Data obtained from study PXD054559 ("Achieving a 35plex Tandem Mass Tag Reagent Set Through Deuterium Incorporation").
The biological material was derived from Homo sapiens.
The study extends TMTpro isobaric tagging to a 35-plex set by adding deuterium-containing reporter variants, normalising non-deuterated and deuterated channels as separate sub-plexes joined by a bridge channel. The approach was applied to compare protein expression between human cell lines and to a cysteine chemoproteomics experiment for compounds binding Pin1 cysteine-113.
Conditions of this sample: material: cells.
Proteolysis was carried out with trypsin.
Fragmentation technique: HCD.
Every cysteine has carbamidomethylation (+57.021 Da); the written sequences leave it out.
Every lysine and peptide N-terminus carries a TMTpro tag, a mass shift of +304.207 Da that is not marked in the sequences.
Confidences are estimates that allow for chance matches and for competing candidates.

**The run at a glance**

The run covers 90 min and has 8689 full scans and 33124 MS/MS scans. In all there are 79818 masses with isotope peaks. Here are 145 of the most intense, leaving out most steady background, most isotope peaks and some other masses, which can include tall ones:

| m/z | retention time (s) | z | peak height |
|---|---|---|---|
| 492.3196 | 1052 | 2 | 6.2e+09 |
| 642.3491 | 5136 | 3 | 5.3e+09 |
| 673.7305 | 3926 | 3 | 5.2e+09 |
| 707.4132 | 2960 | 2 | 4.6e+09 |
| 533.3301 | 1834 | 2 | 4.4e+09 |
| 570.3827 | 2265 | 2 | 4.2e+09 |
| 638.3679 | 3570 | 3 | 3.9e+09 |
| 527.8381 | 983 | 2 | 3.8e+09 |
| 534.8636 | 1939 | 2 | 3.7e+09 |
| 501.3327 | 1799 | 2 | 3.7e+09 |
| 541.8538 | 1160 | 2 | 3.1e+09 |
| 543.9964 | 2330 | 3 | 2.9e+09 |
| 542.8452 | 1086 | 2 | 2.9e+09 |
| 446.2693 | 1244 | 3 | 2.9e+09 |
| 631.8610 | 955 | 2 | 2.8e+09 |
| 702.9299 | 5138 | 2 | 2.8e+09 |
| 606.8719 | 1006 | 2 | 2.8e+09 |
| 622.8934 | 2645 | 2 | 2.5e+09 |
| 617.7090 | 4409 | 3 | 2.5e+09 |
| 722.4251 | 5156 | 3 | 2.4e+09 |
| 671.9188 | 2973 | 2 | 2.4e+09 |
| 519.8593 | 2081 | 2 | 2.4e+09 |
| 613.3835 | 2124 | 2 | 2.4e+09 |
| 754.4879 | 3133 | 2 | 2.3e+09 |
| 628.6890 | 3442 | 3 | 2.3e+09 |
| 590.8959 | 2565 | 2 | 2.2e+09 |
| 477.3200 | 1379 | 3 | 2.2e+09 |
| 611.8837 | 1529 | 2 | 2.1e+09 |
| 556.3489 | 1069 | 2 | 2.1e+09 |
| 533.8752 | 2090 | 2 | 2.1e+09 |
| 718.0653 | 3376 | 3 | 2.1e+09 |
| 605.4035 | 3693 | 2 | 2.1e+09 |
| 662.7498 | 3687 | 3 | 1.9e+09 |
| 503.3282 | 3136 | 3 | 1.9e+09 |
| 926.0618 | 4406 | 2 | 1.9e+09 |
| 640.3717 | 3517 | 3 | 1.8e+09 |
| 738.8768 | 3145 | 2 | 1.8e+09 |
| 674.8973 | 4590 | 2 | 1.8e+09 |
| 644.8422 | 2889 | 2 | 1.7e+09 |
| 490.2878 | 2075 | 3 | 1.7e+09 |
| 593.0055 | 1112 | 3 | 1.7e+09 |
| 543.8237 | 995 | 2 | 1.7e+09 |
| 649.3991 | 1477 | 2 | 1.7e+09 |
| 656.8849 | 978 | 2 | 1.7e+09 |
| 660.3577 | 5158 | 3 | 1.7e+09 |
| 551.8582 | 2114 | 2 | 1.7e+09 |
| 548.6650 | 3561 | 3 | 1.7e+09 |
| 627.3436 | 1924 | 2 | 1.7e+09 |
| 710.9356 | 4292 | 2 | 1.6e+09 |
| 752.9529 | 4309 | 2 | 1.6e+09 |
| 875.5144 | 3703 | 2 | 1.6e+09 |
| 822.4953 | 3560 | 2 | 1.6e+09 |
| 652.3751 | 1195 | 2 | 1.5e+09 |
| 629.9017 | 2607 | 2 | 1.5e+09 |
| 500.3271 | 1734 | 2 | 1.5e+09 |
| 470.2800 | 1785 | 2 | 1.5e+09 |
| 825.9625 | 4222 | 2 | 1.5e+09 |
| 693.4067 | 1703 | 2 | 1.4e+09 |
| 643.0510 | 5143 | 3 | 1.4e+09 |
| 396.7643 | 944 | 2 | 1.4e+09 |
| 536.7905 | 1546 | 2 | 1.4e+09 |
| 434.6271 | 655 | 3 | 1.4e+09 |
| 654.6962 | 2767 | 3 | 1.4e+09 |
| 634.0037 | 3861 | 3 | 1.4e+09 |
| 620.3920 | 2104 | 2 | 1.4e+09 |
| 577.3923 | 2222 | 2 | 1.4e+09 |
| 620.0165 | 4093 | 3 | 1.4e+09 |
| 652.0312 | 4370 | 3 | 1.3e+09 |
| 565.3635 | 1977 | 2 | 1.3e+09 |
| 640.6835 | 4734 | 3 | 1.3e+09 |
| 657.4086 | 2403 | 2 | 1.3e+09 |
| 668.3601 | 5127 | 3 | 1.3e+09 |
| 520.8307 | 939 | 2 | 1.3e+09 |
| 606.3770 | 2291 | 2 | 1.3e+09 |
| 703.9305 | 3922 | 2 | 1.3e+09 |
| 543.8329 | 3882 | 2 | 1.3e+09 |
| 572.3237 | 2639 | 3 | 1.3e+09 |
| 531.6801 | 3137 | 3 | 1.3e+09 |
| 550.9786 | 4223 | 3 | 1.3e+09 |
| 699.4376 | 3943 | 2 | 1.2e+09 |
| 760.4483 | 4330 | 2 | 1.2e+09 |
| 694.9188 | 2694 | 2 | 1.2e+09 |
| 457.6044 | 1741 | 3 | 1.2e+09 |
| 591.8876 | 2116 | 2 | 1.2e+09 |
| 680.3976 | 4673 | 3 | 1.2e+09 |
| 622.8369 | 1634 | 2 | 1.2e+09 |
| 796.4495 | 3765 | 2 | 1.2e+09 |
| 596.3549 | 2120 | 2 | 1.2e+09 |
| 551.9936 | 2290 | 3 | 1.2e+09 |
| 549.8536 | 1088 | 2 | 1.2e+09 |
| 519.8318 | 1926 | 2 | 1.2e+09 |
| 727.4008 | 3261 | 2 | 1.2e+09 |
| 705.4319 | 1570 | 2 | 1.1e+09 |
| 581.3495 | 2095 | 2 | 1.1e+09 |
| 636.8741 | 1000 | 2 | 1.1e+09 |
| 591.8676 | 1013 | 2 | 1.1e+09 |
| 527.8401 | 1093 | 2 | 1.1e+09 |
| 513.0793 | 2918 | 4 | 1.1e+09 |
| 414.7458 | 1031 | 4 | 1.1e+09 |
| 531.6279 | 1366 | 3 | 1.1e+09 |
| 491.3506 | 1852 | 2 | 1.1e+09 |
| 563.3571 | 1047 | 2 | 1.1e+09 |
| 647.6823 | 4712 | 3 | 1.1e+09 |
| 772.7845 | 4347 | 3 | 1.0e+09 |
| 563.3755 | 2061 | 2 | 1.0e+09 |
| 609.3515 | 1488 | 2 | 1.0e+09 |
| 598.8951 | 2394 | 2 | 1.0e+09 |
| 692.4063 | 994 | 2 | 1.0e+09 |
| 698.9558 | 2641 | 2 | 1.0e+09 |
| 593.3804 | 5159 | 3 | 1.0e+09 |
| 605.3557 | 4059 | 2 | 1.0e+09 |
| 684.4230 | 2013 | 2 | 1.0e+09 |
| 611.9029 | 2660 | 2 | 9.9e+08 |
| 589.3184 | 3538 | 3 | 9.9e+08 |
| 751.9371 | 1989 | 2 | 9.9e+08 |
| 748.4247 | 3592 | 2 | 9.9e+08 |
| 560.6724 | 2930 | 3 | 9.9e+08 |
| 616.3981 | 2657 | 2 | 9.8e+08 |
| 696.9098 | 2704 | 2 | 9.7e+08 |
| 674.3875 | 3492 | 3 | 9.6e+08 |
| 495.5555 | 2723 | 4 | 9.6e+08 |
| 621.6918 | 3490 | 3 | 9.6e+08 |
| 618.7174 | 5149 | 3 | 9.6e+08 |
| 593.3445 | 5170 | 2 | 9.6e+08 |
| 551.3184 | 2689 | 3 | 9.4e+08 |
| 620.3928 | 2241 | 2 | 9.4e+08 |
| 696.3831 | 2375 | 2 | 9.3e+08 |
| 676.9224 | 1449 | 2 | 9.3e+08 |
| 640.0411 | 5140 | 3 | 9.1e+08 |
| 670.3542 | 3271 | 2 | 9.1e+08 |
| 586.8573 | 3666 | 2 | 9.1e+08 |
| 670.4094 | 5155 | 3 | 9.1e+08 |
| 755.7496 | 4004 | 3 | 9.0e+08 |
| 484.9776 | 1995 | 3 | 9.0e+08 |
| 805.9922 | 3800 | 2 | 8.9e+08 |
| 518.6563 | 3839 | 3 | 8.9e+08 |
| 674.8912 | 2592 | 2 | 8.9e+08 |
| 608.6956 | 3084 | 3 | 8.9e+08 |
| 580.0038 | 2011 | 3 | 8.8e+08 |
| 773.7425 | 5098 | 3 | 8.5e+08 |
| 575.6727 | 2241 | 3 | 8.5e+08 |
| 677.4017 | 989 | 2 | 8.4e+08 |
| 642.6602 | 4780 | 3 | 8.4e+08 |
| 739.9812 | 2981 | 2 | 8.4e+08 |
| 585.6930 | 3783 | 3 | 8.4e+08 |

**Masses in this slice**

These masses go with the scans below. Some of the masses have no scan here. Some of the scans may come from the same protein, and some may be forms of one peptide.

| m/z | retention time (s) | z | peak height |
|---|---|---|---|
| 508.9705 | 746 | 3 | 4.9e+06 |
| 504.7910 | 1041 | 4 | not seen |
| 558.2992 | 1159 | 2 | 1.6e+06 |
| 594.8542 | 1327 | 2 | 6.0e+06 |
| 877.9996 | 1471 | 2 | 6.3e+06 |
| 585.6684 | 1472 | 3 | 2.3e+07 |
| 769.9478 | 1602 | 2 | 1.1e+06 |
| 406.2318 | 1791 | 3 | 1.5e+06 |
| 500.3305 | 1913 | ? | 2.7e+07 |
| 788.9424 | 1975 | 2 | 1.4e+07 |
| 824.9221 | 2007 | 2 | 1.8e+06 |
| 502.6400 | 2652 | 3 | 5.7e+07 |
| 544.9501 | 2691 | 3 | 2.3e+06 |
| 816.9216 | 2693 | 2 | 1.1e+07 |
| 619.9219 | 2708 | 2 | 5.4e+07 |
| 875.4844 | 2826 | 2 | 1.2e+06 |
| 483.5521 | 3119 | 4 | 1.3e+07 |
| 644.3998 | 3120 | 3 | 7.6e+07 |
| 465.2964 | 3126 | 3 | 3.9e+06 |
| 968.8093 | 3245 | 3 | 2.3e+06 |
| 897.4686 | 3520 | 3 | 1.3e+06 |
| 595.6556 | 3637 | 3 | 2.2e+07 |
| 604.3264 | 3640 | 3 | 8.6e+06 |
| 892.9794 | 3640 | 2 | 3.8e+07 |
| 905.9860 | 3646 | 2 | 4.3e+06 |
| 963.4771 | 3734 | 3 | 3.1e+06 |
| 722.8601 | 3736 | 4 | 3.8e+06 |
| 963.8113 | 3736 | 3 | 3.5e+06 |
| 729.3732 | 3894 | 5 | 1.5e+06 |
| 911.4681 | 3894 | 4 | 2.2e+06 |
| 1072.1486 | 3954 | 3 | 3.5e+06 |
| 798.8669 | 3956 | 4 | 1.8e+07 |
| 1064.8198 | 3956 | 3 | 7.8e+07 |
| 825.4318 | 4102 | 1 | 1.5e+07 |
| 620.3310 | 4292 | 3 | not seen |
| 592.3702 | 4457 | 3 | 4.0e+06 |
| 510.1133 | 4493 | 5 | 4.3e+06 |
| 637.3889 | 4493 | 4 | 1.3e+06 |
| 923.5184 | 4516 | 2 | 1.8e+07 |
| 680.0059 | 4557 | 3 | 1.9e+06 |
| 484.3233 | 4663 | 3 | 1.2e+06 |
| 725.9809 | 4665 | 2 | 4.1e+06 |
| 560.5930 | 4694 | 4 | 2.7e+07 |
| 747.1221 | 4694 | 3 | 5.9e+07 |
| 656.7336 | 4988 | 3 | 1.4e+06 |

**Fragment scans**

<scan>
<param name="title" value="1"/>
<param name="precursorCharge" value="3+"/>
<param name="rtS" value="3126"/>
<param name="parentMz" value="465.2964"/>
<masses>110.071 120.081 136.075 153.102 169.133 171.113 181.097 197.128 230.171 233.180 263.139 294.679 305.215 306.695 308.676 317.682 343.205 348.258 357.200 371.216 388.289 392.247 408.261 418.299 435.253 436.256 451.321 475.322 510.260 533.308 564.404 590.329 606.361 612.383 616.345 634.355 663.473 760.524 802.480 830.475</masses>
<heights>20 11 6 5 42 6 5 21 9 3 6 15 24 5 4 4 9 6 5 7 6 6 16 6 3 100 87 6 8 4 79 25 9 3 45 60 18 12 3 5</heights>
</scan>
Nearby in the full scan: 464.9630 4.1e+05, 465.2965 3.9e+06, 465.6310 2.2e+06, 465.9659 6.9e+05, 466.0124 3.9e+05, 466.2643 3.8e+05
Ranked matches:
#1 MPTPVIK [firm]
Marked peaks:
| m/z | ion |
|---|---|
| 169.133 | int. PV-CO |
| 197.128 | int. PV |
| 305.215 | cleaved tag |
| 408.261 | a1 |
| 436.256 | b1 |
| 451.321 | y1 |
| 533.308 | b2 |
| 564.404 | y2 |
| 606.361 | a3 |
| 616.345 | b3-H2O |
| 634.355 | b3 |
| 663.473 | y3 |
| 760.524 | y4 |
| 802.480 | a5 |
| 830.475 | b5 |

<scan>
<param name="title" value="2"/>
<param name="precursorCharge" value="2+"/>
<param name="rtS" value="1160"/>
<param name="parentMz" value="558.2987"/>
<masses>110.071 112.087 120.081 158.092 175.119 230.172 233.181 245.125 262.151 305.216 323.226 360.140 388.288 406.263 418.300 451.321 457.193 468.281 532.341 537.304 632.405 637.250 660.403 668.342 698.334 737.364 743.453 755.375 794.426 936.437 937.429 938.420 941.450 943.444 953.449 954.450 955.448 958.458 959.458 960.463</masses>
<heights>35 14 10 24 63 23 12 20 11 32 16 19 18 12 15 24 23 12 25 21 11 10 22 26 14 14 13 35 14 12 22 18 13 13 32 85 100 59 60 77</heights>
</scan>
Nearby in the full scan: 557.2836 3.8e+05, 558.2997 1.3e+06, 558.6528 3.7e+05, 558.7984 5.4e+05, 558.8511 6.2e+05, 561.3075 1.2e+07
Ranked matches:
#1 TMMSVSR [firm]
Marked peaks:
| m/z | ion |
|---|---|
| 112.087 | Imm-R-NH3 |
| 158.092 | y1-NH3 |
| 175.119 | y1 |
| 245.125 | y2-NH3 |
| 262.151 | y2 |
| 305.216 | cleaved tag |
| 406.263 | b1 |
| 537.304 | b2 |
| 668.342 | b3 |
| 737.364 | b4-H2O |
| 755.375 | b4 |

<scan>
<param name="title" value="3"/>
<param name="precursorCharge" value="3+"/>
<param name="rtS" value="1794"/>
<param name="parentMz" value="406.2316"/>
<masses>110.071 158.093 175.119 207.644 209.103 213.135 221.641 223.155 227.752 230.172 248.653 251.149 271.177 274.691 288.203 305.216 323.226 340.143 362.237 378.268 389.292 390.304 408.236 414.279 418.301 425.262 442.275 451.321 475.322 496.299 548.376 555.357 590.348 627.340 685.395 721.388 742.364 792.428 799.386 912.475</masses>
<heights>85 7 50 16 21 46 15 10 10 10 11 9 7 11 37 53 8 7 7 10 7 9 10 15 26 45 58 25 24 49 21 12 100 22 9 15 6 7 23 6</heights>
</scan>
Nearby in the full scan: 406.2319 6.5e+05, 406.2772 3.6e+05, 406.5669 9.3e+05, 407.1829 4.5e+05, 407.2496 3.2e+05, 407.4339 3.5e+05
Ranked matches:
#1 LGDMAHIR [firm]
Marked peaks:
| m/z | ion |
|---|---|
| 110.071 | Imm-H |
| 158.093 | y1-NH3 |
| 175.119 | y1 |
| 209.103 | int. AH |
| 213.135 | y3++ |
| 223.155 | int. HI-CO |
| 248.653 | y4++ |
| 251.149 | int. HI |
| 271.177 | y2-NH3 |
| 288.203 | y2 |
| 305.216 | cleaved tag |
| 340.143 | int. MAH |
| 390.304 | a1 |
| 408.236 | y3-NH3 |
| 418.301 | b1 |
| 425.262 | y3 |
| 475.322 | b2 |
| 496.299 | y4 |
| 590.348 | b3 |
| 627.340 | y5 |
| 721.388 | b4 |
| 742.364 | y6 |
| 792.428 | b5 |
| 799.386 | y7 |

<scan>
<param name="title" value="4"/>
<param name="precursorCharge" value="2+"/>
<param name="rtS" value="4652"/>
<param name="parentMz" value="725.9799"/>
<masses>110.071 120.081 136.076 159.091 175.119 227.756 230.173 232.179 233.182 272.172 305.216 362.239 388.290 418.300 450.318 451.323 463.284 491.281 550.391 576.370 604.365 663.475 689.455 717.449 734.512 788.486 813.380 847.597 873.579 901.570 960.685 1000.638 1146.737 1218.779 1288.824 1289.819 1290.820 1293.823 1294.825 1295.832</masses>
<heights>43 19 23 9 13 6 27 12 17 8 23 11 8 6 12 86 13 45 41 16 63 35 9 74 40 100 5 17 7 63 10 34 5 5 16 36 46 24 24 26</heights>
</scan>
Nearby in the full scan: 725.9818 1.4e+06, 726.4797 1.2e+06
Ranked matches:
#1 GELLALVK [firm]
Marked peaks:
| m/z | ion |
|---|---|
| 305.216 | cleaved tag |
| 362.239 | b1 |
| 451.323 | y1 |
| 463.284 | a2 |
| 491.281 | b2 |
| 550.391 | y2 |
| 576.370 | a3 |
| 604.365 | b3 |
| 663.475 | y3 |
| 689.455 | a4 |
| 717.449 | b4 |
| 734.512 | y4 |
| 788.486 | b5 |
| 847.597 | y5 |
| 873.579 | a6 |
| 901.570 | b6 |
| 960.685 | y6 |
| 1000.638 | b7 |

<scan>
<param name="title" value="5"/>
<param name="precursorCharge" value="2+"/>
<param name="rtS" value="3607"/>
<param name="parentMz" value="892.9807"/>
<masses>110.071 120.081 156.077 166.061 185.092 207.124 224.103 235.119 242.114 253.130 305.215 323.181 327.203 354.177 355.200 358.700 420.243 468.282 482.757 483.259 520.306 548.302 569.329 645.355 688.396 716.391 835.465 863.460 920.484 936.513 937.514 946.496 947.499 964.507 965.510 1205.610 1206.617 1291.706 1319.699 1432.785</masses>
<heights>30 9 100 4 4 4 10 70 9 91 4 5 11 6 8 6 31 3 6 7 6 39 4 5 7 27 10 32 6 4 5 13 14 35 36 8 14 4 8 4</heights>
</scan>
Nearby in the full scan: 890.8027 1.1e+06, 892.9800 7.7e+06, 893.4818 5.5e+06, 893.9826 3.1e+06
Ranked matches:
#1 DQPAFTPSGILTPH [firm]
Marked peaks:
| m/z | ion |
|---|---|
| 110.071 | Imm-H |
| 120.081 | Imm-F |
| 156.077 | y1 |
| 185.092 | int. PS |
| 224.103 | int. PSG-H2O |
| 235.119 | y2-H2O |
| 242.114 | int. PSG |
| 253.130 | y2 |
| 305.215 | cleaved tag |
| 354.177 | y3 |
| 355.200 | int. PSGI |
| 420.243 | b1 |
| 468.282 | int. PSGIL |
| 520.306 | a2 |
| 548.302 | b2 |
| 569.329 | int. PSGILT |
| 645.355 | b3 |
| 688.396 | a4 |
| 716.391 | b4 |
| 835.465 | a5 |
| 863.460 | b5 |
| 936.513 | a6 |
| 946.496 | b6-H2O |
| 947.499 | b6-H2O 13C |
| 964.507 | b6 |
| 965.510 | b6 13C |
| 1205.610 | b9 |

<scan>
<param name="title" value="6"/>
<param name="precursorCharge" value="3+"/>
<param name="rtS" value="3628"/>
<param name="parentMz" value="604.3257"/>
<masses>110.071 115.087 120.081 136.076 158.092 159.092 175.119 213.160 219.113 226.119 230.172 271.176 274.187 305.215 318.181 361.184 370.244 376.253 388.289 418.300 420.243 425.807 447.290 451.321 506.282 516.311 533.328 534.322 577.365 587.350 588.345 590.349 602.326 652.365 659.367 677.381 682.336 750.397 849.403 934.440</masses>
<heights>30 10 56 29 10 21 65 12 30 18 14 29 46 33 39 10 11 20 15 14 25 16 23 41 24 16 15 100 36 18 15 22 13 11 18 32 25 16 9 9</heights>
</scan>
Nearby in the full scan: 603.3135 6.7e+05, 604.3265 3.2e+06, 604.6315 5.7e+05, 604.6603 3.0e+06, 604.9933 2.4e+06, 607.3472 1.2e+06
Ranked matches:
#1 DLGSLNGTFVNDVR [firm]
Marked peaks:
| m/z | ion |
|---|---|
| 120.081 | Imm-F |
| 158.092 | y1-NH3 |
| 175.119 | y1 |
| 274.187 | y2 |
| 305.215 | cleaved tag |
| 420.243 | b1 |
| 533.328 | b2 |
| 590.349 | b3 |
| 602.326 | y5 |
| 659.367 | b4-H2O |
| 677.381 | b4 |

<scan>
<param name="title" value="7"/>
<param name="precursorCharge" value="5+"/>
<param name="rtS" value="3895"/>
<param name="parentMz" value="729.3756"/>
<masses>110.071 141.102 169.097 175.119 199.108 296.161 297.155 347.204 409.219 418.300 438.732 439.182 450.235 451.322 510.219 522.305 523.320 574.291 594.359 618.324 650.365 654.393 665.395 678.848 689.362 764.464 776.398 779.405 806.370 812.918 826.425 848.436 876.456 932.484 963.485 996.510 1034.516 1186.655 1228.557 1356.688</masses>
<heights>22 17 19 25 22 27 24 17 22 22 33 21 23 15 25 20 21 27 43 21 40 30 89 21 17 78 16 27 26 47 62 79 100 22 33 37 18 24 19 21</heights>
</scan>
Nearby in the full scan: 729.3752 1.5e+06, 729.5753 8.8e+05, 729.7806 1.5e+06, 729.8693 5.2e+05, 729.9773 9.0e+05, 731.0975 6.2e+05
Ranked matches:
#1 AFAAVPTSHPPEDAPAQPPTPGPAASPEQLSFR [firm]
Marked peaks:
| m/z | ion |
|---|---|
| 110.071 | Imm-H |
| 141.102 | int. AP-CO |
| 169.097 | int. AP |
| 175.119 | y1 |
| 199.108 | int. PT |
| 296.161 | int. PPT |
| 297.155 | int. PAQ |
| 409.219 | y3 |
| 438.732 | y7++ |
| 439.182 | int. PPED |
| 450.235 | int. PPTPG |
| 510.219 | int. PPEDA |
| 522.305 | y4 |
| 523.320 | b2 |
| 594.359 | b3 |
| 650.365 | y5 |
| 665.395 | b4 |
| 678.848 | y13++ |
| 764.464 | b5 |
| 779.405 | y6 |
| 812.918 | b13++ |
| 826.425 | y16++ |
| 848.436 | b14++ |
| 876.456 | y7 |
| 932.484 | b16++ |
| 963.485 | y8 |
| 996.510 | b17++ |
| 1186.655 | b9 |
| 1356.688 | y13 |

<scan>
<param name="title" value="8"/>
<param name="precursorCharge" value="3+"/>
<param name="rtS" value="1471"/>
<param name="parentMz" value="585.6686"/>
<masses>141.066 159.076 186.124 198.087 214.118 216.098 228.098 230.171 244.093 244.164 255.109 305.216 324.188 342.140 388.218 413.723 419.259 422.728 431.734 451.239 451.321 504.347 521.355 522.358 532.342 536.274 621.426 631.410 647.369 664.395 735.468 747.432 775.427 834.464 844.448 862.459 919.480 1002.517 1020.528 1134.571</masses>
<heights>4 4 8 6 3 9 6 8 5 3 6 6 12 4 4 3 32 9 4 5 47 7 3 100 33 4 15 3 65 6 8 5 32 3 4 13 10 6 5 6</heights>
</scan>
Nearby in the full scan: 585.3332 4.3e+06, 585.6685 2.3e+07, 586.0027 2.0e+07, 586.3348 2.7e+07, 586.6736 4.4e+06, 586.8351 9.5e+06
Ranked matches:
#1 NLDQSGTNVAK [firm]
Marked peaks:
| m/z | ion |
|---|---|
| 141.066 | int. GT-H2O |
| 159.076 | int. GT |
| 186.124 | int. NV-CO |
| 198.087 | int. QS-H2O |
| 214.118 | int. NV |
| 216.098 | int. QS |
| 244.093 | int. DQ |
| 305.216 | cleaved tag |
| 419.259 | b1 |
| 451.321 | y1 |
| 504.347 | a2 |
| 522.358 | y2 |
| 532.342 | b2 |
| 621.426 | y3 |
| 647.369 | b3 |
| 735.468 | y4 |
| 747.432 | a4 |
| 775.427 | b4 |
| 834.464 | a5 |
| 844.448 | b5-H2O |
| 862.459 | b5 |
| 919.480 | b6 |
| 1002.517 | b7-H2O |
| 1020.528 | b7 |
| 1134.571 | b8 |

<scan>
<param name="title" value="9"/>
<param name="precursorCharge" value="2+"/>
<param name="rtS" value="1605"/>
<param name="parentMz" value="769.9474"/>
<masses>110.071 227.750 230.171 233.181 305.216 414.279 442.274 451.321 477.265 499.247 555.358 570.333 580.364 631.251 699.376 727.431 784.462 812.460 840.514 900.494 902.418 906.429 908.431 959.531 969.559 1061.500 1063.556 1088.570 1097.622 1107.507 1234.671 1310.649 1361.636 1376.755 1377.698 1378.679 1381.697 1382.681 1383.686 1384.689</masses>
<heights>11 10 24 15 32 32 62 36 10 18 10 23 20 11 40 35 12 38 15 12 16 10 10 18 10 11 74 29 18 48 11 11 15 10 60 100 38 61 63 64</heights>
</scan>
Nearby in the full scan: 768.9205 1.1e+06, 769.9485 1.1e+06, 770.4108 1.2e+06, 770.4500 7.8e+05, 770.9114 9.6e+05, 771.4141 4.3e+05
Ranked matches:
#1 HQEIFEK [firm]
Marked peaks:
| m/z | ion |
|---|---|
| 110.071 | Imm-H |
| 305.216 | cleaved tag |
| 414.279 | a1 |
| 442.274 | b1 |
| 451.321 | y1 |
| 570.333 | b2 |
| 580.364 | y2 |
| 699.376 | b3 |
| 727.431 | y3 |
| 784.462 | a4 |
| 812.460 | b4 |
| 840.514 | y4 |
| 959.531 | b5 |
| 969.559 | y5 |
| 1088.570 | b6 |
| 1097.622 | y6 |

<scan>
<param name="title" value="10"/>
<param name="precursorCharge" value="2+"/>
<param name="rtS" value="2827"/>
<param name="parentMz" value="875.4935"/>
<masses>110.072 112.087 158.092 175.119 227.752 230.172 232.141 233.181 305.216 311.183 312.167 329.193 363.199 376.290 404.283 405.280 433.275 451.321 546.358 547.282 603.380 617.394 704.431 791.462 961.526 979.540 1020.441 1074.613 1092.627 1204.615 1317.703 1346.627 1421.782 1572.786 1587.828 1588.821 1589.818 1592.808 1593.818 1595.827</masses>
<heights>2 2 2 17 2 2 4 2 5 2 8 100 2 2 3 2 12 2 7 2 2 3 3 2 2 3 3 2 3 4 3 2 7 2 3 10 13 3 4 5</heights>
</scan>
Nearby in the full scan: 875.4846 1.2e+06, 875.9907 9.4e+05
Ranked matches:
#1 QLGTSTSILTDPGR [good]
Marked peaks:
| m/z | ion |
|---|---|
| 112.087 | Imm-R-NH3 |
| 158.092 | y1-NH3 |
| 175.119 | y1 |
| 232.141 | y2 |
| 305.216 | cleaved tag |
| 311.183 | y3-H2O |
| 312.167 | y3-NH3 |
| 329.193 | y3 |
| 405.280 | a1 |
| 433.275 | b1 |
| 546.358 | b2 |
| 603.380 | b3 |
| 704.431 | b4 |
| 791.462 | b5 |
| 961.526 | b7-H2O |
| 979.540 | b7 |
| 1074.613 | b8-H2O |
| 1092.627 | b8 |
| 1204.615 | y12 |
| 1317.703 | y13 |
| 1421.782 | b11 |

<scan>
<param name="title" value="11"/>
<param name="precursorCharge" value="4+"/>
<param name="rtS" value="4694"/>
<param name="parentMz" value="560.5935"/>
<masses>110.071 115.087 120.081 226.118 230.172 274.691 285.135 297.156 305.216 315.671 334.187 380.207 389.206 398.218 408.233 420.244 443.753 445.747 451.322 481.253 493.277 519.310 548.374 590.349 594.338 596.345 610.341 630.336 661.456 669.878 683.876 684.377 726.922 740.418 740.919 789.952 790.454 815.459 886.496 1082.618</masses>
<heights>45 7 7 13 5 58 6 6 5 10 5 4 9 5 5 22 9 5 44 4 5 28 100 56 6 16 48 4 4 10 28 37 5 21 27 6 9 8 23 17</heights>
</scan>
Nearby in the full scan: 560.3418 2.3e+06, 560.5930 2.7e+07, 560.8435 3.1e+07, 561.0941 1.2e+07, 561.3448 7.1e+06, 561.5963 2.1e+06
Ranked matches:
#1 DVAPQAPVHFLVIPK [firm]
Marked peaks:
| m/z | ion |
|---|---|
| 110.071 | Imm-H |
| 120.081 | Imm-F |
| 226.118 | int. PQ |
| 274.691 | y2++ |
| 285.135 | int. HF |
| 297.156 | int. APQ |
| 305.216 | cleaved tag |
| 334.187 | int. PVH |
| 398.218 | int. HFL |
| 420.244 | b1 |
| 451.322 | y1 |
| 481.253 | int. PVHF |
| 493.277 | int. PQAPV |
| 519.310 | b2 |
| 548.374 | y2 |
| 590.349 | b3 |
| 594.338 | int. PVHFL |
| 610.341 | b9++ |
| 630.336 | int. PQAPVH |
| 661.456 | y3 |
| 683.876 | b10++ |
| 684.377 | b10++ 13C |
| 740.418 | b11++ |
| 740.919 | b11++ 13C |
| 789.952 | b12++ |
| 790.454 | b12++ 13C |
| 815.459 | b5 |
| 886.496 | b6 |
| 1082.618 | b8 |

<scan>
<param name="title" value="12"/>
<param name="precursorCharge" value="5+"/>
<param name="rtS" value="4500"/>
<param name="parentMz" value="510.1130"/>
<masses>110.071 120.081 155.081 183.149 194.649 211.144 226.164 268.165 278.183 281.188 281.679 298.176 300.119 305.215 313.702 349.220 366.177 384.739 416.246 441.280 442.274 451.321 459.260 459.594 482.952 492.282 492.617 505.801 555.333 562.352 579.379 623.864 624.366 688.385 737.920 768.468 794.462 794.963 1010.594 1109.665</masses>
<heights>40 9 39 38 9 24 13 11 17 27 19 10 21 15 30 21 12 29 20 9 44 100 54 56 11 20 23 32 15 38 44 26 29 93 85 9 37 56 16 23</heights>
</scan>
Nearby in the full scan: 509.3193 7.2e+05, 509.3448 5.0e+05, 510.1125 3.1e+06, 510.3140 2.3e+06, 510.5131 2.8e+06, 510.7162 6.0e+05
Ranked matches:
#1 HIAAAIEVHEVLLPGLQK [firm]
Marked peaks:
| m/z | ion |
|---|---|
| 110.071 | Imm-H |
| 155.081 | int. PG |
| 183.149 | int. LP-CO |
| 211.144 | int. LP |
| 226.164 | y1++ |
| 268.165 | int. LPG |
| 278.183 | b2++ |
| 281.679 | y2-NH3++ |
| 305.215 | cleaved tag |
| 313.702 | b3++ |
| 349.220 | b4++ |
| 366.177 | int. EVH |
| 384.739 | b5++ |
| 416.246 | b9+++ |
| 441.280 | b6++ |
| 442.274 | b1 |
| 451.321 | y1 |
| 459.260 | b10+++ |
| 459.594 | b10+++ 13C |
| 492.282 | b11+++ |
| 492.617 | b11+++ 13C |
| 505.801 | b7++ |
| 555.333 | b8++ |
| 562.352 | y2-NH3 |
| 579.379 | y2 |
| 623.864 | b9++ |
| 624.366 | b9++ 13C |
| 688.385 | b10++ |
| 737.920 | b11++ |
| 768.468 | b5 |
| 794.462 | b12++ |
| 794.963 | b12++ 13C |
| 1010.594 | b7 |
| 1109.665 | b8 |

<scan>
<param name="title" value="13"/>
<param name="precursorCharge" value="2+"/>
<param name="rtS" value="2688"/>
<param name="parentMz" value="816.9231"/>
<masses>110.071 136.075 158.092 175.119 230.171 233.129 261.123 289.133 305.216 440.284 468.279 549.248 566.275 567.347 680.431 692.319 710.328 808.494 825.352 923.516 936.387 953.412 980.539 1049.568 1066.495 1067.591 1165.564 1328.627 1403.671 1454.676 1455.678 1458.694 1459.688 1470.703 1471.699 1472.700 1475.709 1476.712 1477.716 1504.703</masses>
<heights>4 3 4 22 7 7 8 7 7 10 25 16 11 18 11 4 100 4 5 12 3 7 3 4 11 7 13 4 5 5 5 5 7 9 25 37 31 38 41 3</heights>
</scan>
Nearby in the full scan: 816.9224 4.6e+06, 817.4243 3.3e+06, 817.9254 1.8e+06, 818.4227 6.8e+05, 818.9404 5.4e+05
Ranked matches:
#1 YVLQDGSPYMR [firm]
Marked peaks:
| m/z | ion |
|---|---|
| 136.075 | Imm-Y |
| 158.092 | y1-NH3 |
| 175.119 | y1 |
| 233.129 | int. PY-CO |
| 261.123 | int. PY |
| 289.133 | y2-NH3 |
| 305.216 | cleaved tag |
| 440.284 | a1 |
| 468.279 | b1 |
| 549.248 | y4-NH3 |
| 566.275 | y4 |
| 567.347 | b2 |
| 680.431 | b3 |
| 692.319 | y6-H2O |
| 710.328 | y6 |
| 808.494 | b4 |
| 825.352 | y7 |
| 923.516 | b5 |
| 936.387 | y8-NH3 |
| 953.412 | y8 |
| 980.539 | b6 |
| 1049.568 | b7-H2O |
| 1066.495 | y9 |
| 1165.564 | y10 |

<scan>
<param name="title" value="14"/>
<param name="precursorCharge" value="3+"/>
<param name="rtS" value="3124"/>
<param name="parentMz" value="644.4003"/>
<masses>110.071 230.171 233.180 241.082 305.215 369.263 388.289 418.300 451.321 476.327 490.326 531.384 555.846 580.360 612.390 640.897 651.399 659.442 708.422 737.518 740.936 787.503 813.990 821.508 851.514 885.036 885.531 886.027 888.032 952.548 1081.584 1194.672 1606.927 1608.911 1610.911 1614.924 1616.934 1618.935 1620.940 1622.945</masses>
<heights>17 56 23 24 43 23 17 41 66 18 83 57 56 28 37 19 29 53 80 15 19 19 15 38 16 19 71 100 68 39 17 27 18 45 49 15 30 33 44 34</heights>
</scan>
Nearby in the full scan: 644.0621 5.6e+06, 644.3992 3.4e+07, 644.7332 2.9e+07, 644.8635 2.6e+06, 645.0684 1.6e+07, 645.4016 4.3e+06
Ranked matches:
#1 KLEMLGAEK [firm]
Marked peaks:
| m/z | ion |
|---|---|
| 305.215 | cleaved tag |
| 369.263 | b1++ |
| 451.321 | y1 |
| 490.326 | b3++ |
| 555.846 | b4++ |
| 580.360 | y2 |
| 612.390 | b5++ |
| 640.897 | b6++ |
| 651.399 | y3 |
| 708.422 | y4 |
| 737.518 | b1 |
| 740.936 | b8++ |
| 821.508 | y5 |
| 952.548 | y6 |
| 1081.584 | y7 |
| 1194.672 | y8 |

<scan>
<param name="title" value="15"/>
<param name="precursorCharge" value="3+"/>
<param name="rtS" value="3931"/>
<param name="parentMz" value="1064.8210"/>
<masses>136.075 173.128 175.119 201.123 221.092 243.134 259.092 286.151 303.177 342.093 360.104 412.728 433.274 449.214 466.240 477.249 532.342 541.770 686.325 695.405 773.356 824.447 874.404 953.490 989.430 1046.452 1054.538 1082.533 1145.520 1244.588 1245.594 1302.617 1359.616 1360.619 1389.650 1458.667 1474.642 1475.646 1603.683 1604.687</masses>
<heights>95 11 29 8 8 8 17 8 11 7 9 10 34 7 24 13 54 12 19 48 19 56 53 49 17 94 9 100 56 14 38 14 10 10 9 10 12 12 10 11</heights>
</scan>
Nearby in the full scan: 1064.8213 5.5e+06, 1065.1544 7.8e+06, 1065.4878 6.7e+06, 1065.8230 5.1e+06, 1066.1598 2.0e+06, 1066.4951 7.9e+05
Ranked matches:
#1 QVYEEEYGSSLEDDVVGDTSGYYQR [firm]
Marked peaks:
| m/z | ion |
|---|---|
| 136.075 | Imm-Y |
| 173.128 | int. SL-CO |
| 175.119 | y1 |
| 201.123 | int. SL |
| 221.092 | int. YG |
| 243.134 | int. LE |
| 259.092 | int. EE |
| 286.151 | y2-NH3 |
| 303.177 | y2 |
| 342.093 | int. EDD-H2O |
| 360.104 | int. EDD |
| 433.274 | b1 |
| 449.214 | y3-NH3 |
| 466.240 | y3 |
| 532.342 | b2 |
| 686.325 | y5 |
| 695.405 | b3 |
| 773.356 | y6 |
| 824.447 | b4 |
| 874.404 | y7 |
| 953.490 | b5 |
| 989.430 | y8 |
| 1046.452 | y9 |
| 1054.538 | a6 |
| 1082.533 | b6 |
| 1145.520 | y10 |
| 1244.588 | y11 |
| 1245.594 | b7 |
| 1302.617 | b8 |
| 1359.616 | y12 |
| 1360.619 | y12 13C |
| 1389.650 | b9 |
| 1458.667 | b10-H2O |
| 1474.642 | y13 |
| 1475.646 | y13 13C |
| 1603.683 | y14 |
| 1604.687 | y14 13C |

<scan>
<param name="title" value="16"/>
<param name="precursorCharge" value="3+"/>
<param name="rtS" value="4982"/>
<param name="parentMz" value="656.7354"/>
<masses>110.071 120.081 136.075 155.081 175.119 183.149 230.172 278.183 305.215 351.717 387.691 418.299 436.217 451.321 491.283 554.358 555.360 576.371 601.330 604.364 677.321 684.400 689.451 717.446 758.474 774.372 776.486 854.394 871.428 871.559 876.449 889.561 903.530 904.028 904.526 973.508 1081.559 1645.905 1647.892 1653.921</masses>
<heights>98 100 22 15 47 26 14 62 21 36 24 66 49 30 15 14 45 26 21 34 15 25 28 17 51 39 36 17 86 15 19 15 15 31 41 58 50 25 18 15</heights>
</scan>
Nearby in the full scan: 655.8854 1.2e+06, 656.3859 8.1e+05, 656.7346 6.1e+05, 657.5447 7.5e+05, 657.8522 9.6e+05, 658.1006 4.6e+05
Ranked matches:
#1 VKAEAMEILLSR [fair]
Marked peaks:
| m/z | ion |
|---|---|
| 175.119 | y1 |
| 305.215 | cleaved tag |
| 554.358 | b5++ |
| 684.400 | b7++ |
Looks chimeric with: LGTLSLPLPPAQTSDR, charge 3, m/z 657.38; its peaks: b3 576.371, y6 677.321, b4 689.451, y7 774.372, b5 776.486, y8 871.428, y10 1081.559

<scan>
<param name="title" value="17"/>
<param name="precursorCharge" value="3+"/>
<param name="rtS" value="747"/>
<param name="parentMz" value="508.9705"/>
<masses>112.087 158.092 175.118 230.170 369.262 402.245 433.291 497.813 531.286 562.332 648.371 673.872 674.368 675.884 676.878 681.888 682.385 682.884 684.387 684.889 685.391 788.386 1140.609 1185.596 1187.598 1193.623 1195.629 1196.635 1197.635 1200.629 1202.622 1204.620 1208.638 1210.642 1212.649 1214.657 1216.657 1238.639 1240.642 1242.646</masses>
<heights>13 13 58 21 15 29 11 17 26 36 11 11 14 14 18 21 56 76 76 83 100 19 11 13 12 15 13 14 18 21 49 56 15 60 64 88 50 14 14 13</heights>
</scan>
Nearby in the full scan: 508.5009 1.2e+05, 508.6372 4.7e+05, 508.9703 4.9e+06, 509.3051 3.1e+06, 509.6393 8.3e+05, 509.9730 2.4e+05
Ranked matches:
#1 KQEELNR [good]
Marked peaks:
| m/z | ion |
|---|---|
| 112.087 | Imm-R-NH3 |
| 158.092 | y1-NH3 |
| 175.118 | y1 |
| 369.262 | b1++ |
| 402.245 | y3 |
| 433.291 | b2++ |
| 497.813 | b3++ |
| 531.286 | y4 |
| 562.332 | b4++ |
| 788.386 | y6 |

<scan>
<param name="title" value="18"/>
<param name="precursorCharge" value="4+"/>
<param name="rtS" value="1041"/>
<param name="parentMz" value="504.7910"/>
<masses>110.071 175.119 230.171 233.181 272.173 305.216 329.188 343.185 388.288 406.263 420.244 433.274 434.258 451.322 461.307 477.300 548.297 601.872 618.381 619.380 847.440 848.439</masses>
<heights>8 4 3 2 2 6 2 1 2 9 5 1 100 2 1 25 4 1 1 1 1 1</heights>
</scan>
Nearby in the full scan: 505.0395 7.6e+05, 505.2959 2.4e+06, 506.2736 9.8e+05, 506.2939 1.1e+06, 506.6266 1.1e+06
Ranked matches:
#1 ENHEFDGKK [firm]
Marked peaks:
| m/z | ion |
|---|---|
| 110.071 | Imm-H |
| 305.216 | cleaved tag |
| 343.185 | b3++ |
| 406.263 | a1 |
| 434.258 | b1 |
| 451.322 | y1 |
| 548.297 | b2 |
| 601.872 | y5++ |

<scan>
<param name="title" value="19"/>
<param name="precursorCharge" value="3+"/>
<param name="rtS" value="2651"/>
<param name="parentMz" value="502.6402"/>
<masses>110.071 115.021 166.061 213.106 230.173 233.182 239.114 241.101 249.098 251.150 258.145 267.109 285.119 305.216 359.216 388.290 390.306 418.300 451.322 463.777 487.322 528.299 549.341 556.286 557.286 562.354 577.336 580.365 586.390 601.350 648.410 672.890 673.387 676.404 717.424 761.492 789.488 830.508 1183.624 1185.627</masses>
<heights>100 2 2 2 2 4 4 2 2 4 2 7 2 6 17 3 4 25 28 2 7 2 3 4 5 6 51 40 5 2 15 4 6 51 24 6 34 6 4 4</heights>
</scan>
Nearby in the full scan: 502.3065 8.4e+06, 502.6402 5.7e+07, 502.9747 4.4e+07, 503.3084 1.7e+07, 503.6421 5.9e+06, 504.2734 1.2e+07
Ranked matches:
#1 QRSLHEK [good]
Marked peaks:
| m/z | ion |
|---|---|
| 110.071 | Imm-H |
| 239.114 | int. HE-CO |
| 249.098 | int. HE-H2O |
| 251.150 | int. LH |
| 267.109 | int. HE |
| 305.216 | cleaved tag |
| 359.216 | y3++ |
| 451.322 | y1 |
| 463.777 | b5++ |
| 528.299 | b6++ |
| 562.354 | y2-H2O |
| 580.365 | y2 |
| 648.410 | a3 |
| 676.404 | b3 |
| 717.424 | y3 |
| 761.492 | a4 |
| 789.488 | b4 |
| 830.508 | y4 |

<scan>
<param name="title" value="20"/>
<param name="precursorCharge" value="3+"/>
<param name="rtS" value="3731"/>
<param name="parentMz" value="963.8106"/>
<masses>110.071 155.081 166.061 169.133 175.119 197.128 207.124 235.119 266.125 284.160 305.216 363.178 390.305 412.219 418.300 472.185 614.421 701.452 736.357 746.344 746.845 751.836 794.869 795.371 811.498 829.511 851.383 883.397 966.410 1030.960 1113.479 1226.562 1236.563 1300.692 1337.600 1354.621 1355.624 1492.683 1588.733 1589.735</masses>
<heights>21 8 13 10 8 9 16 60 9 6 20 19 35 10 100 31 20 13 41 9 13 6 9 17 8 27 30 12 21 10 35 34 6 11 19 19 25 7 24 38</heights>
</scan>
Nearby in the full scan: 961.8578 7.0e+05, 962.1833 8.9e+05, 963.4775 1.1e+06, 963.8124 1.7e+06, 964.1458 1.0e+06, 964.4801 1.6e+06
Ranked matches:
#1 IPVSQPGMADPHQLFDDTSSAQSR via the M+1 peak [fair]
#2 IPVSQPGMADPHQ[Deamidated]LFDDTSSAQSR [speculative]
Deamidation and a 13C precursor both add about 1 Da.
Marked peaks, assuming the first:
| m/z | ion |
|---|---|
| 110.071 | Imm-H |
| 155.081 | int. PG |
| 169.133 | int. PV-CO |
| 175.119 | y1 |
| 197.128 | int. PV |
| 207.124 | int. PH-CO |
| 235.119 | int. PH |
| 266.125 | int. HQ |
| 284.160 | int. PVS |
| 305.216 | cleaved tag |
| 363.178 | int. PHQ |
| 390.305 | a1 |
| 412.219 | int. PVSQ |
| 418.300 | b1 |
| 472.185 | int. PGMAD |
| 614.421 | b3 |
| 701.452 | b4 |
| 736.357 | y7 |
| 746.344 | y13++ |
| 746.845 | y13++ 13C |
| 794.869 | y14++ |
| 795.371 | y14++ 13C |
| 811.498 | b5-H2O |
| 829.511 | b5 |
| 851.383 | y8 |
| 966.410 | y9 |
| 1113.479 | y10 |
| 1226.562 | y11 |
| 1300.692 | b10 |
| 1337.600 | y12-NH3 |
| 1354.621 | y12 |
| 1355.624 | y12 13C |
| 1588.733 | y14 |
| 1589.735 | y14 13C |

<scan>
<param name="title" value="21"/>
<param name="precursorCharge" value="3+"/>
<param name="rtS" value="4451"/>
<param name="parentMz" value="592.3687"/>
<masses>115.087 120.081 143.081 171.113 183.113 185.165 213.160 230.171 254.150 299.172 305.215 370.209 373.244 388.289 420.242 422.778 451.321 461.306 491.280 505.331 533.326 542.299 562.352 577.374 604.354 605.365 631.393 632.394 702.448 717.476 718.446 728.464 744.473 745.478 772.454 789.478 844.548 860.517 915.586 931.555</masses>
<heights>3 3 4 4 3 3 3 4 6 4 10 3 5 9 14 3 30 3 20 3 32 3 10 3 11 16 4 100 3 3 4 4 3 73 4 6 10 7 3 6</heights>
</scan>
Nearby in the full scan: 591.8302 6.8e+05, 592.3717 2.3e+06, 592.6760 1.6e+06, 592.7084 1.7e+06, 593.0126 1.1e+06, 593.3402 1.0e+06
Ranked matches:
#1 DLVIVAANLQ[Ammonia-loss]K [tentative]
#2 DLVIVAAN[Ammonia-loss]LQK [speculative]
Same sequence; the site is what is uncertain.
Marked peaks, assuming the first:
| m/z | ion |
|---|---|
| 115.087 | int. AA-CO |
| 143.081 | int. AA |
| 171.113 | int. VA |
| 185.165 | int. LV-CO |
| 213.160 | int. LV |
| 299.172 | int. ANL |
| 305.215 | cleaved tag |
| 370.209 | int. AANL |
| 420.242 | b1 |
| 451.321 | y1 |
| 505.331 | a2 |
| 533.326 | b2 |
| 562.352 | y2 |
| 632.394 | b3 |
| 745.478 | b4 |
| 772.454 | y4-NH3 |
| 789.478 | y4 |
| 844.548 | b5 |
| 860.517 | y5 |
| 915.586 | b6 |
| 931.555 | y6 |

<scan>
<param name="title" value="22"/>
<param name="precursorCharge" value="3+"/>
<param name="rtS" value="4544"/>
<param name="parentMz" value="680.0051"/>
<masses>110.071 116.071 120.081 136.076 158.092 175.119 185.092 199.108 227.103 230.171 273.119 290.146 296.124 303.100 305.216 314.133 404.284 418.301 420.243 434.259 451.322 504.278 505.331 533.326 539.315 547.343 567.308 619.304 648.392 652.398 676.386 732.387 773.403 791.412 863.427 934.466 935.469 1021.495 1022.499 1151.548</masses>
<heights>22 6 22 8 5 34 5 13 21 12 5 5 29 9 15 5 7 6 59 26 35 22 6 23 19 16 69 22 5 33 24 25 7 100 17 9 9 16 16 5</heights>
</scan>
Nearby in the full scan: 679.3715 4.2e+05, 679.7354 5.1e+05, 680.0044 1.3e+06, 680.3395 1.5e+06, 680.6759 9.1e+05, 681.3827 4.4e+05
Ranked matches:
#1 ELEDPESAMLDTLDR [firm]
Marked peaks:
| m/z | ion |
|---|---|
| 158.092 | y1-NH3 |
| 175.119 | y1 |
| 199.108 | int. PE-CO |
| 227.103 | int. PE |
| 273.119 | y2-NH3 |
| 290.146 | y2 |
| 296.124 | int. PES-H2O |
| 305.216 | cleaved tag |
| 314.133 | int. PES |
| 434.259 | b1 |
| 504.278 | y4 |
| 547.343 | b2 |
| 619.304 | y5 |
| 648.392 | a3 |
| 676.386 | b3 |
| 732.387 | y6 |
| 773.403 | b4-H2O |
| 791.412 | b4 |
| 863.427 | y7 |
| 934.466 | y8 |
| 935.469 | y8 13C |
| 1021.495 | y9 |
| 1022.499 | y9 13C |

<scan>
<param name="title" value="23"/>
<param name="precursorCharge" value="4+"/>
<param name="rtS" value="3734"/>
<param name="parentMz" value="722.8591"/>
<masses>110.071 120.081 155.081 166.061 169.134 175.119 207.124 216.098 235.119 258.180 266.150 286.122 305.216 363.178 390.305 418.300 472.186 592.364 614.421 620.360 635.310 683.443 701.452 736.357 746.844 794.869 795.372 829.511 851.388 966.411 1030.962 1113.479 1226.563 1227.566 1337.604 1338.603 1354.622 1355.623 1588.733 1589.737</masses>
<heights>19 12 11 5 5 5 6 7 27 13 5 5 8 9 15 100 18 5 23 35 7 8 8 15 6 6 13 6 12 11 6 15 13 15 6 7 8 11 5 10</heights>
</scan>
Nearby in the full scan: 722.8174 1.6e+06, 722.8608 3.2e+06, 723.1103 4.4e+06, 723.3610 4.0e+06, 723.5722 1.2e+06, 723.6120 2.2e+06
Ranked matches:
#1 IPVSQPGMADPHQLFDDTSSAQSR [firm]
Marked peaks:
| m/z | ion |
|---|---|
| 110.071 | Imm-H |
| 120.081 | Imm-F |
| 155.081 | int. PG |
| 175.119 | y1 |
| 207.124 | int. PH-CO |
| 216.098 | int. SQ |
| 235.119 | int. PH |
| 286.122 | int. PGM |
| 305.216 | cleaved tag |
| 363.178 | int. PHQ |
| 390.305 | a1 |
| 418.300 | b1 |
| 472.186 | int. PGMAD |
| 614.421 | b3 |
| 635.310 | y6 |
| 683.443 | b4-H2O |
| 701.452 | b4 |
| 736.357 | y7 |
| 794.869 | y14++ |
| 829.511 | b5 |
| 851.388 | y8 |
| 966.411 | y9 |
| 1113.479 | y10 |
| 1226.563 | y11 |
| 1227.566 | y11 13C |
| 1337.604 | y12-NH3 |
| 1338.603 | y12-NH3 13C |
| 1354.622 | y12 |
| 1355.623 | y12 13C |
| 1588.733 | y14 |

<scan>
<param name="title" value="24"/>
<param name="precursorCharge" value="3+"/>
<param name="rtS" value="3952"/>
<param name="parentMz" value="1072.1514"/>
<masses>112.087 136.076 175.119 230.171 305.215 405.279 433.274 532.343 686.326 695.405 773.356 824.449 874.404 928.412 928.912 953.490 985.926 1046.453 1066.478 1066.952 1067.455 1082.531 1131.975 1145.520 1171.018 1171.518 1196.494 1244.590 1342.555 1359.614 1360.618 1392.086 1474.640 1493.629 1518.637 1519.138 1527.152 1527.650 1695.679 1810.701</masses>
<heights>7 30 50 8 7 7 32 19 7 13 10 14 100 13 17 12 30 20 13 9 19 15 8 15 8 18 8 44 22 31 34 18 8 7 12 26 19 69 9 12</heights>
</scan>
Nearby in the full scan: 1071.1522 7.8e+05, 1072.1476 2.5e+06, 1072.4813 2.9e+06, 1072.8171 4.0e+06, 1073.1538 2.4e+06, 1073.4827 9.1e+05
Ranked matches: none found

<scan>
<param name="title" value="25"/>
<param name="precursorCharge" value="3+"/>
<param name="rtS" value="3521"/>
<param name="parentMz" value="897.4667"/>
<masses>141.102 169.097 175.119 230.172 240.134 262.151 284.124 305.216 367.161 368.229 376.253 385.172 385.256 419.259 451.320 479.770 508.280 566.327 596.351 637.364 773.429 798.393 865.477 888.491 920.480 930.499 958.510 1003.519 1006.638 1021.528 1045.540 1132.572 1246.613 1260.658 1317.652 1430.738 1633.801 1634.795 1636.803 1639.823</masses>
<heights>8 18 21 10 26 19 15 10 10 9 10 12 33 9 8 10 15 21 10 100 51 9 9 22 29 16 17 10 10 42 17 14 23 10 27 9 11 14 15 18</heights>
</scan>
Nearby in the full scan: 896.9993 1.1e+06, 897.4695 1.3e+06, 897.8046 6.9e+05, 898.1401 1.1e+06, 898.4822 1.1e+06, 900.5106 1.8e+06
Ranked matches:
#1 NFAPGETPAAIANSSGQPYQPLR [firm]
Marked peaks:
| m/z | ion |
|---|---|
| 141.102 | int. AP-CO |
| 169.097 | int. AP |
| 175.119 | y1 |
| 240.134 | int. PAA |
| 284.124 | int. PGE |
| 305.216 | cleaved tag |
| 368.229 | y3-NH3 |
| 385.172 | int. PGET |
| 385.256 | y3 |
| 419.259 | b1 |
| 566.327 | b2 |
| 637.364 | b3 |
| 773.429 | y6 |
| 920.480 | b6 |
| 958.510 | y8 |
| 1003.519 | b7-H2O |
| 1021.528 | b7 |
| 1045.540 | y9 |
| 1132.572 | y10 |
| 1246.613 | y11 |
| 1260.658 | b10 |
| 1317.652 | y12 |
| 1430.738 | y13 |

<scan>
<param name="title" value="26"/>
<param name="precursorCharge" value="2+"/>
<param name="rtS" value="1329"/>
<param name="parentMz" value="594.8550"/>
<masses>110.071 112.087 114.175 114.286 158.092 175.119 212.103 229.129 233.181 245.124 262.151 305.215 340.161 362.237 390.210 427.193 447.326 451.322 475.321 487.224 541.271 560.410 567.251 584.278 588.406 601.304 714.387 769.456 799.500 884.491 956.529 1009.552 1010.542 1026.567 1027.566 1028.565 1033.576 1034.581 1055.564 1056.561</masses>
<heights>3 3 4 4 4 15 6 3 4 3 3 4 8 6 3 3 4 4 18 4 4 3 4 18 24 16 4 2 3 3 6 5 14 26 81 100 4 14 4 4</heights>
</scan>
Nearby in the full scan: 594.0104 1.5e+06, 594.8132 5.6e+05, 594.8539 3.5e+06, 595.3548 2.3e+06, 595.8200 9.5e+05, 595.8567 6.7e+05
Ranked matches:
#1 GIIPNQSR [firm]
Marked peaks:
| m/z | ion |
|---|---|
| 112.087 | Imm-R-NH3 |
| 158.092 | y1-NH3 |
| 175.119 | y1 |
| 245.124 | y2-NH3 |
| 262.151 | y2 |
| 305.215 | cleaved tag |
| 340.161 | int. PNQ |
| 362.237 | b1 |
| 390.210 | y3 |
| 427.193 | int. PNQS |
| 447.326 | a2 |
| 475.321 | b2 |
| 487.224 | y4-NH3 |
| 560.410 | a3 |
| 584.278 | y5-NH3 |
| 588.406 | b3 |
| 601.304 | y5 |
| 714.387 | y6 |
| 799.500 | b5 |

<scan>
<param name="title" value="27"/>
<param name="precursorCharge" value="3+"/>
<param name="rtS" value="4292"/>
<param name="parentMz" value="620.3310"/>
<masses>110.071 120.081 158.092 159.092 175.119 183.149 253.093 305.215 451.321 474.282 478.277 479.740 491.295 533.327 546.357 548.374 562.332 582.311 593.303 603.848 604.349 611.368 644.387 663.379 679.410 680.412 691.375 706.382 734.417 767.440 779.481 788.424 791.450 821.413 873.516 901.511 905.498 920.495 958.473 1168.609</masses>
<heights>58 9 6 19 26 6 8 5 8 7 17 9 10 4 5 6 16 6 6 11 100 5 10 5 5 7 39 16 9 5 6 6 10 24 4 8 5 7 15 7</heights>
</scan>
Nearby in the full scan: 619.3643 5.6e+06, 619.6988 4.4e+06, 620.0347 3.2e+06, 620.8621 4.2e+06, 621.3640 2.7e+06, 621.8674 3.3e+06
Ranked matches:
#1 WAEPIHDLDFVGR [firm]
Marked peaks:
| m/z | ion |
|---|---|
| 110.071 | Imm-H |
| 120.081 | Imm-F |
| 158.092 | y1-NH3 |
| 159.092 | Imm-W |
| 175.119 | y1 |
| 253.093 | int. HD |
| 305.215 | cleaved tag |
| 478.277 | y4 |
| 479.740 | y8++ |
| 491.295 | b1 |
| 562.332 | b2 |
| 593.303 | y5 |
| 663.379 | a3 |
| 691.375 | b3 |
| 706.382 | y6 |
| 788.424 | b4 |
| 821.413 | y7 |
| 873.516 | a5 |
| 901.511 | b5 |
| 958.473 | y8 |
| 1168.609 | y10 |

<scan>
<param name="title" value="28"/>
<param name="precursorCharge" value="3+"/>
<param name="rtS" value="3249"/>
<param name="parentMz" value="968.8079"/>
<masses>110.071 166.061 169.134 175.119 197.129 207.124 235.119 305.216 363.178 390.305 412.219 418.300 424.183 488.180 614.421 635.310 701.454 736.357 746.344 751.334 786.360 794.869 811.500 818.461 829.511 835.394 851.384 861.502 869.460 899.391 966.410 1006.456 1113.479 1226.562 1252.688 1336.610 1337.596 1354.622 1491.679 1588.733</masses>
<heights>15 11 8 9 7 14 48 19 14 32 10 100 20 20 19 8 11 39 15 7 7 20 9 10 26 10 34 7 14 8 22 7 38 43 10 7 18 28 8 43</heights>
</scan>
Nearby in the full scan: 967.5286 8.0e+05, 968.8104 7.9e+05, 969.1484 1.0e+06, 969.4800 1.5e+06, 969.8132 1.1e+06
Relative to scan 23, this peptide measures about 15.99 Da heavier. Recurring here: that scan's y7, y8, y9, y10, y11, y12, y14 and y14++.
Ranked matches:
#1 IPVSQPGM[Oxidation]ADPHQLFDDTSSAQSR [firm]
Marked peaks:
| m/z | ion |
|---|---|
| 110.071 | Imm-H |
| 169.134 | int. PV-CO |
| 175.119 | y1 |
| 197.129 | int. PV |
| 207.124 | int. PH-CO |
| 235.119 | int. PH |
| 305.216 | cleaved tag |
| 363.178 | int. PHQ |
| 390.305 | a1 |
| 412.219 | int. PVSQ |
| 418.300 | b1 |
| 488.180 | int. PGM[Oxidation]AD |
| 614.421 | b3 |
| 635.310 | y6 |
| 701.454 | b4 |
| 736.357 | y7 |
| 746.344 | y13++ |
| 786.360 | y14-NH3++ |
| 794.869 | y14++ |
| 811.500 | b5-H2O |
| 829.511 | b5 |
| 851.384 | y8 |
| 966.410 | y9 |
| 1113.479 | y10 |
| 1226.562 | y11 |
| 1252.688 | b10-CH4SO |
| 1336.610 | y12-H2O |
| 1337.596 | y12-NH3 |
| 1354.622 | y12 |
| 1491.679 | y13 |
| 1588.733 | y14 |

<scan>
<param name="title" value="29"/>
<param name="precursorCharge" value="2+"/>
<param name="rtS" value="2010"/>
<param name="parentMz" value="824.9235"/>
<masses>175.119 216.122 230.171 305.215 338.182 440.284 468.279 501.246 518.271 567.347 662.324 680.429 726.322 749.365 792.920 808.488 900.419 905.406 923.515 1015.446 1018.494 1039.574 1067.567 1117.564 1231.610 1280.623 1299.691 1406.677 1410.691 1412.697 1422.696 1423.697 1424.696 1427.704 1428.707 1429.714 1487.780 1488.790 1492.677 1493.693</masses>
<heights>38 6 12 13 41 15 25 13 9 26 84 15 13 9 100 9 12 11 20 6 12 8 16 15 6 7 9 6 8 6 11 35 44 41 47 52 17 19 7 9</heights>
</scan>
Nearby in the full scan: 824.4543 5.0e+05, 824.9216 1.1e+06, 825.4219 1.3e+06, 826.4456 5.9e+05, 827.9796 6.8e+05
Compared with scan 13, this peptide measures about 16.00 Da heavier. Recurring here: scan 13's b1, b2, b3, b4, b5 and y1. Moved by the same mass: scan 13's y6 to 726.322.
Ranked matches:
#1 YVLQDGSPYM[Oxidation]R [firm]
Marked peaks:
| m/z | ion |
|---|---|
| 175.119 | y1 |
| 305.215 | cleaved tag |
| 440.284 | a1 |
| 468.279 | b1 |
| 518.271 | y4-CH4SO |
| 567.347 | b2 |
| 662.324 | y6-CH4SO |
| 680.429 | b3 |
| 726.322 | y6 |
| 792.920 | prec-CH4SO++ |
| 808.488 | b4 |
| 905.406 | y8-CH4SO |
| 923.515 | b5 |
| 1018.494 | y9-CH4SO |
| 1039.574 | a7 |
| 1067.567 | b7 |
| 1117.564 | y10-CH4SO |

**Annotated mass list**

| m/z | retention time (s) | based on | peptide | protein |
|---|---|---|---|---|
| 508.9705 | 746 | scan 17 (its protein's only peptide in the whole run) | KQEELNR | SCAMP3 (rests on one peptide) |
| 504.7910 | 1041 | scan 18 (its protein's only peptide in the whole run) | ENHEFDGKK | SLC27A2 (rests on one peptide) |
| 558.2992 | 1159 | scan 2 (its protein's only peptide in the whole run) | TMMSVSR | C1D (rests on one peptide) |
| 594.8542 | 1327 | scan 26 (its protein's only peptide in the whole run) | GIIPNQSR | TJP3 (rests on one peptide) |
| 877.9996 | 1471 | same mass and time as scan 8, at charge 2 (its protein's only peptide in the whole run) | NLDQSGTNVAK | APOL2 (rests on one peptide) |
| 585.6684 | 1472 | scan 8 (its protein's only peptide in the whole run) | NLDQSGTNVAK | APOL2 (rests on one peptide) |
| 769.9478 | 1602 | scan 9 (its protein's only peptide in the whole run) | HQEIFEK | DOCK1 (rests on one peptide) |
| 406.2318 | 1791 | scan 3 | LGDMAHIR | NT5DC2 |
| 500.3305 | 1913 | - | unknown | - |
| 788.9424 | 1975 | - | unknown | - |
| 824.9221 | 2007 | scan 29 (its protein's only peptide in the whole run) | YVLQDGSPYM[Oxidation]R | DHX57 (rests on one peptide) |
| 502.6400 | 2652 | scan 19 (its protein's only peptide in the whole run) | QRSLHEK | SPIRE2 (rests on one peptide) |
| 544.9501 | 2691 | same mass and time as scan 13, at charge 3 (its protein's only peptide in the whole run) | YVLQDGSPYMR | DHX57 (rests on one peptide) |
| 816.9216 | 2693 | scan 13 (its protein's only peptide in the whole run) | YVLQDGSPYMR | DHX57 (rests on one peptide) |
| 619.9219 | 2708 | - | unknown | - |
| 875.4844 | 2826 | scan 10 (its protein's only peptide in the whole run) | QLGTSTSILTDPGR | MLXIPL (rests on one peptide) |
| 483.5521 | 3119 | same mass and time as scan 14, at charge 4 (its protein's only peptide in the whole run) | KLEMLGAEK | MED20 (rests on one peptide) |
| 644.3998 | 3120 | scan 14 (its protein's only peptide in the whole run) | KLEMLGAEK | MED20 (rests on one peptide) |
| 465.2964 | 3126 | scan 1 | MPTPVIK | FH |
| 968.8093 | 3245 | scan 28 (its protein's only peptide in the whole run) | IPVSQPGM[Oxidation]ADPHQLFDDTSSAQSR | YIF1B (rests on one peptide) |
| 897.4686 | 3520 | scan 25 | NFAPGETPAAIANSSGQPYQPLR | SPATS2 |
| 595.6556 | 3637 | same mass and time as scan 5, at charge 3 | DQPAFTPSGILTPH | XRN2 |
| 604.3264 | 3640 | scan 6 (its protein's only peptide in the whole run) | DLGSLNGTFVNDVR | CEP170 (rests on one peptide) |
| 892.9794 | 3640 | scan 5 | DQPAFTPSGILTPH | XRN2 |
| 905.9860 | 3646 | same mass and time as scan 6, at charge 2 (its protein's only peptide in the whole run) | DLGSLNGTFVNDVR | CEP170 (rests on one peptide) |
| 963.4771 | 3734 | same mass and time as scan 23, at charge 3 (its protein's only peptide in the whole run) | IPVSQPGMADPHQLFDDTSSAQSR | YIF1B (rests on one peptide) |
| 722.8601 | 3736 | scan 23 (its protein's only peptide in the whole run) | IPVSQPGMADPHQLFDDTSSAQSR | YIF1B (rests on one peptide) |
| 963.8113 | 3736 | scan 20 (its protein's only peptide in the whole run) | IPVSQPGMADPHQLFDDTSSAQSR via the M+1 peak (uncertain) | YIF1B (rests on one peptide) |
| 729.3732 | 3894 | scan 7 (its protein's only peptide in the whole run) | AFAAVPTSHPPEDAPAQPPTPGPAASPEQLSFR | SCRIB (rests on one peptide) |
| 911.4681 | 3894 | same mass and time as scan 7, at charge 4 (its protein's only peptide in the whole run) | AFAAVPTSHPPEDAPAQPPTPGPAASPEQLSFR | SCRIB (rests on one peptide) |
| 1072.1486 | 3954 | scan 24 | unknown | - |
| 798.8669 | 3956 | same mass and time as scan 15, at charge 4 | QVYEEEYGSSLEDDVVGDTSGYYQR | ANXA5 |
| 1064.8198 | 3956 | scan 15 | QVYEEEYGSSLEDDVVGDTSGYYQR | ANXA5 |
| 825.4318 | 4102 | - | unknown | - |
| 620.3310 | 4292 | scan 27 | WAEPIHDLDFVGR | TRMT1 |
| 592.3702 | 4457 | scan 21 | DLVIVAANLQ[Ammonia-loss]K (only a guess) | OXSR1, if the peptide is right |
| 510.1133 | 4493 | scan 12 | HIAAAIEVHEVLLPGLQK | FH |
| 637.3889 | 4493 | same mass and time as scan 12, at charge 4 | HIAAAIEVHEVLLPGLQK | FH |
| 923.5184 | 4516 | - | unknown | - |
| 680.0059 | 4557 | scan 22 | ELEDPESAMLDTLDR | SPATS2 |
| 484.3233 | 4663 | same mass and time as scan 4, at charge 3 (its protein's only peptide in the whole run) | GELLALVK | CDK5RAP3 (rests on one peptide) |
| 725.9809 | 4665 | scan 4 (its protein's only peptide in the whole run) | GELLALVK | CDK5RAP3 (rests on one peptide) |
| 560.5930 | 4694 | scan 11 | DVAPQAPVHFLVIPK | HINT2 |
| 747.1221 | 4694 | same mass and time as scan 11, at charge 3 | DVAPQAPVHFLVIPK | HINT2 |
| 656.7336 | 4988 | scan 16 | VKAEAMEILLSR (uncertain) | SPATS2, if the peptide is right |

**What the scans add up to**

- Scans 1 and 12: 2 peptides of Fumarate hydratase, mitochondrial (FH, P07954). These scans cover residues 88-94 and 196-213 of its 510 residues.
- Scans 22 and 25: 2 peptides of Spermatogenesis-associated serine-rich protein 2 (SPATS2, Q86XZ4). These scans cover residues 160-174 and 419-441 of its 545 residues. Scan 16 may belong here too.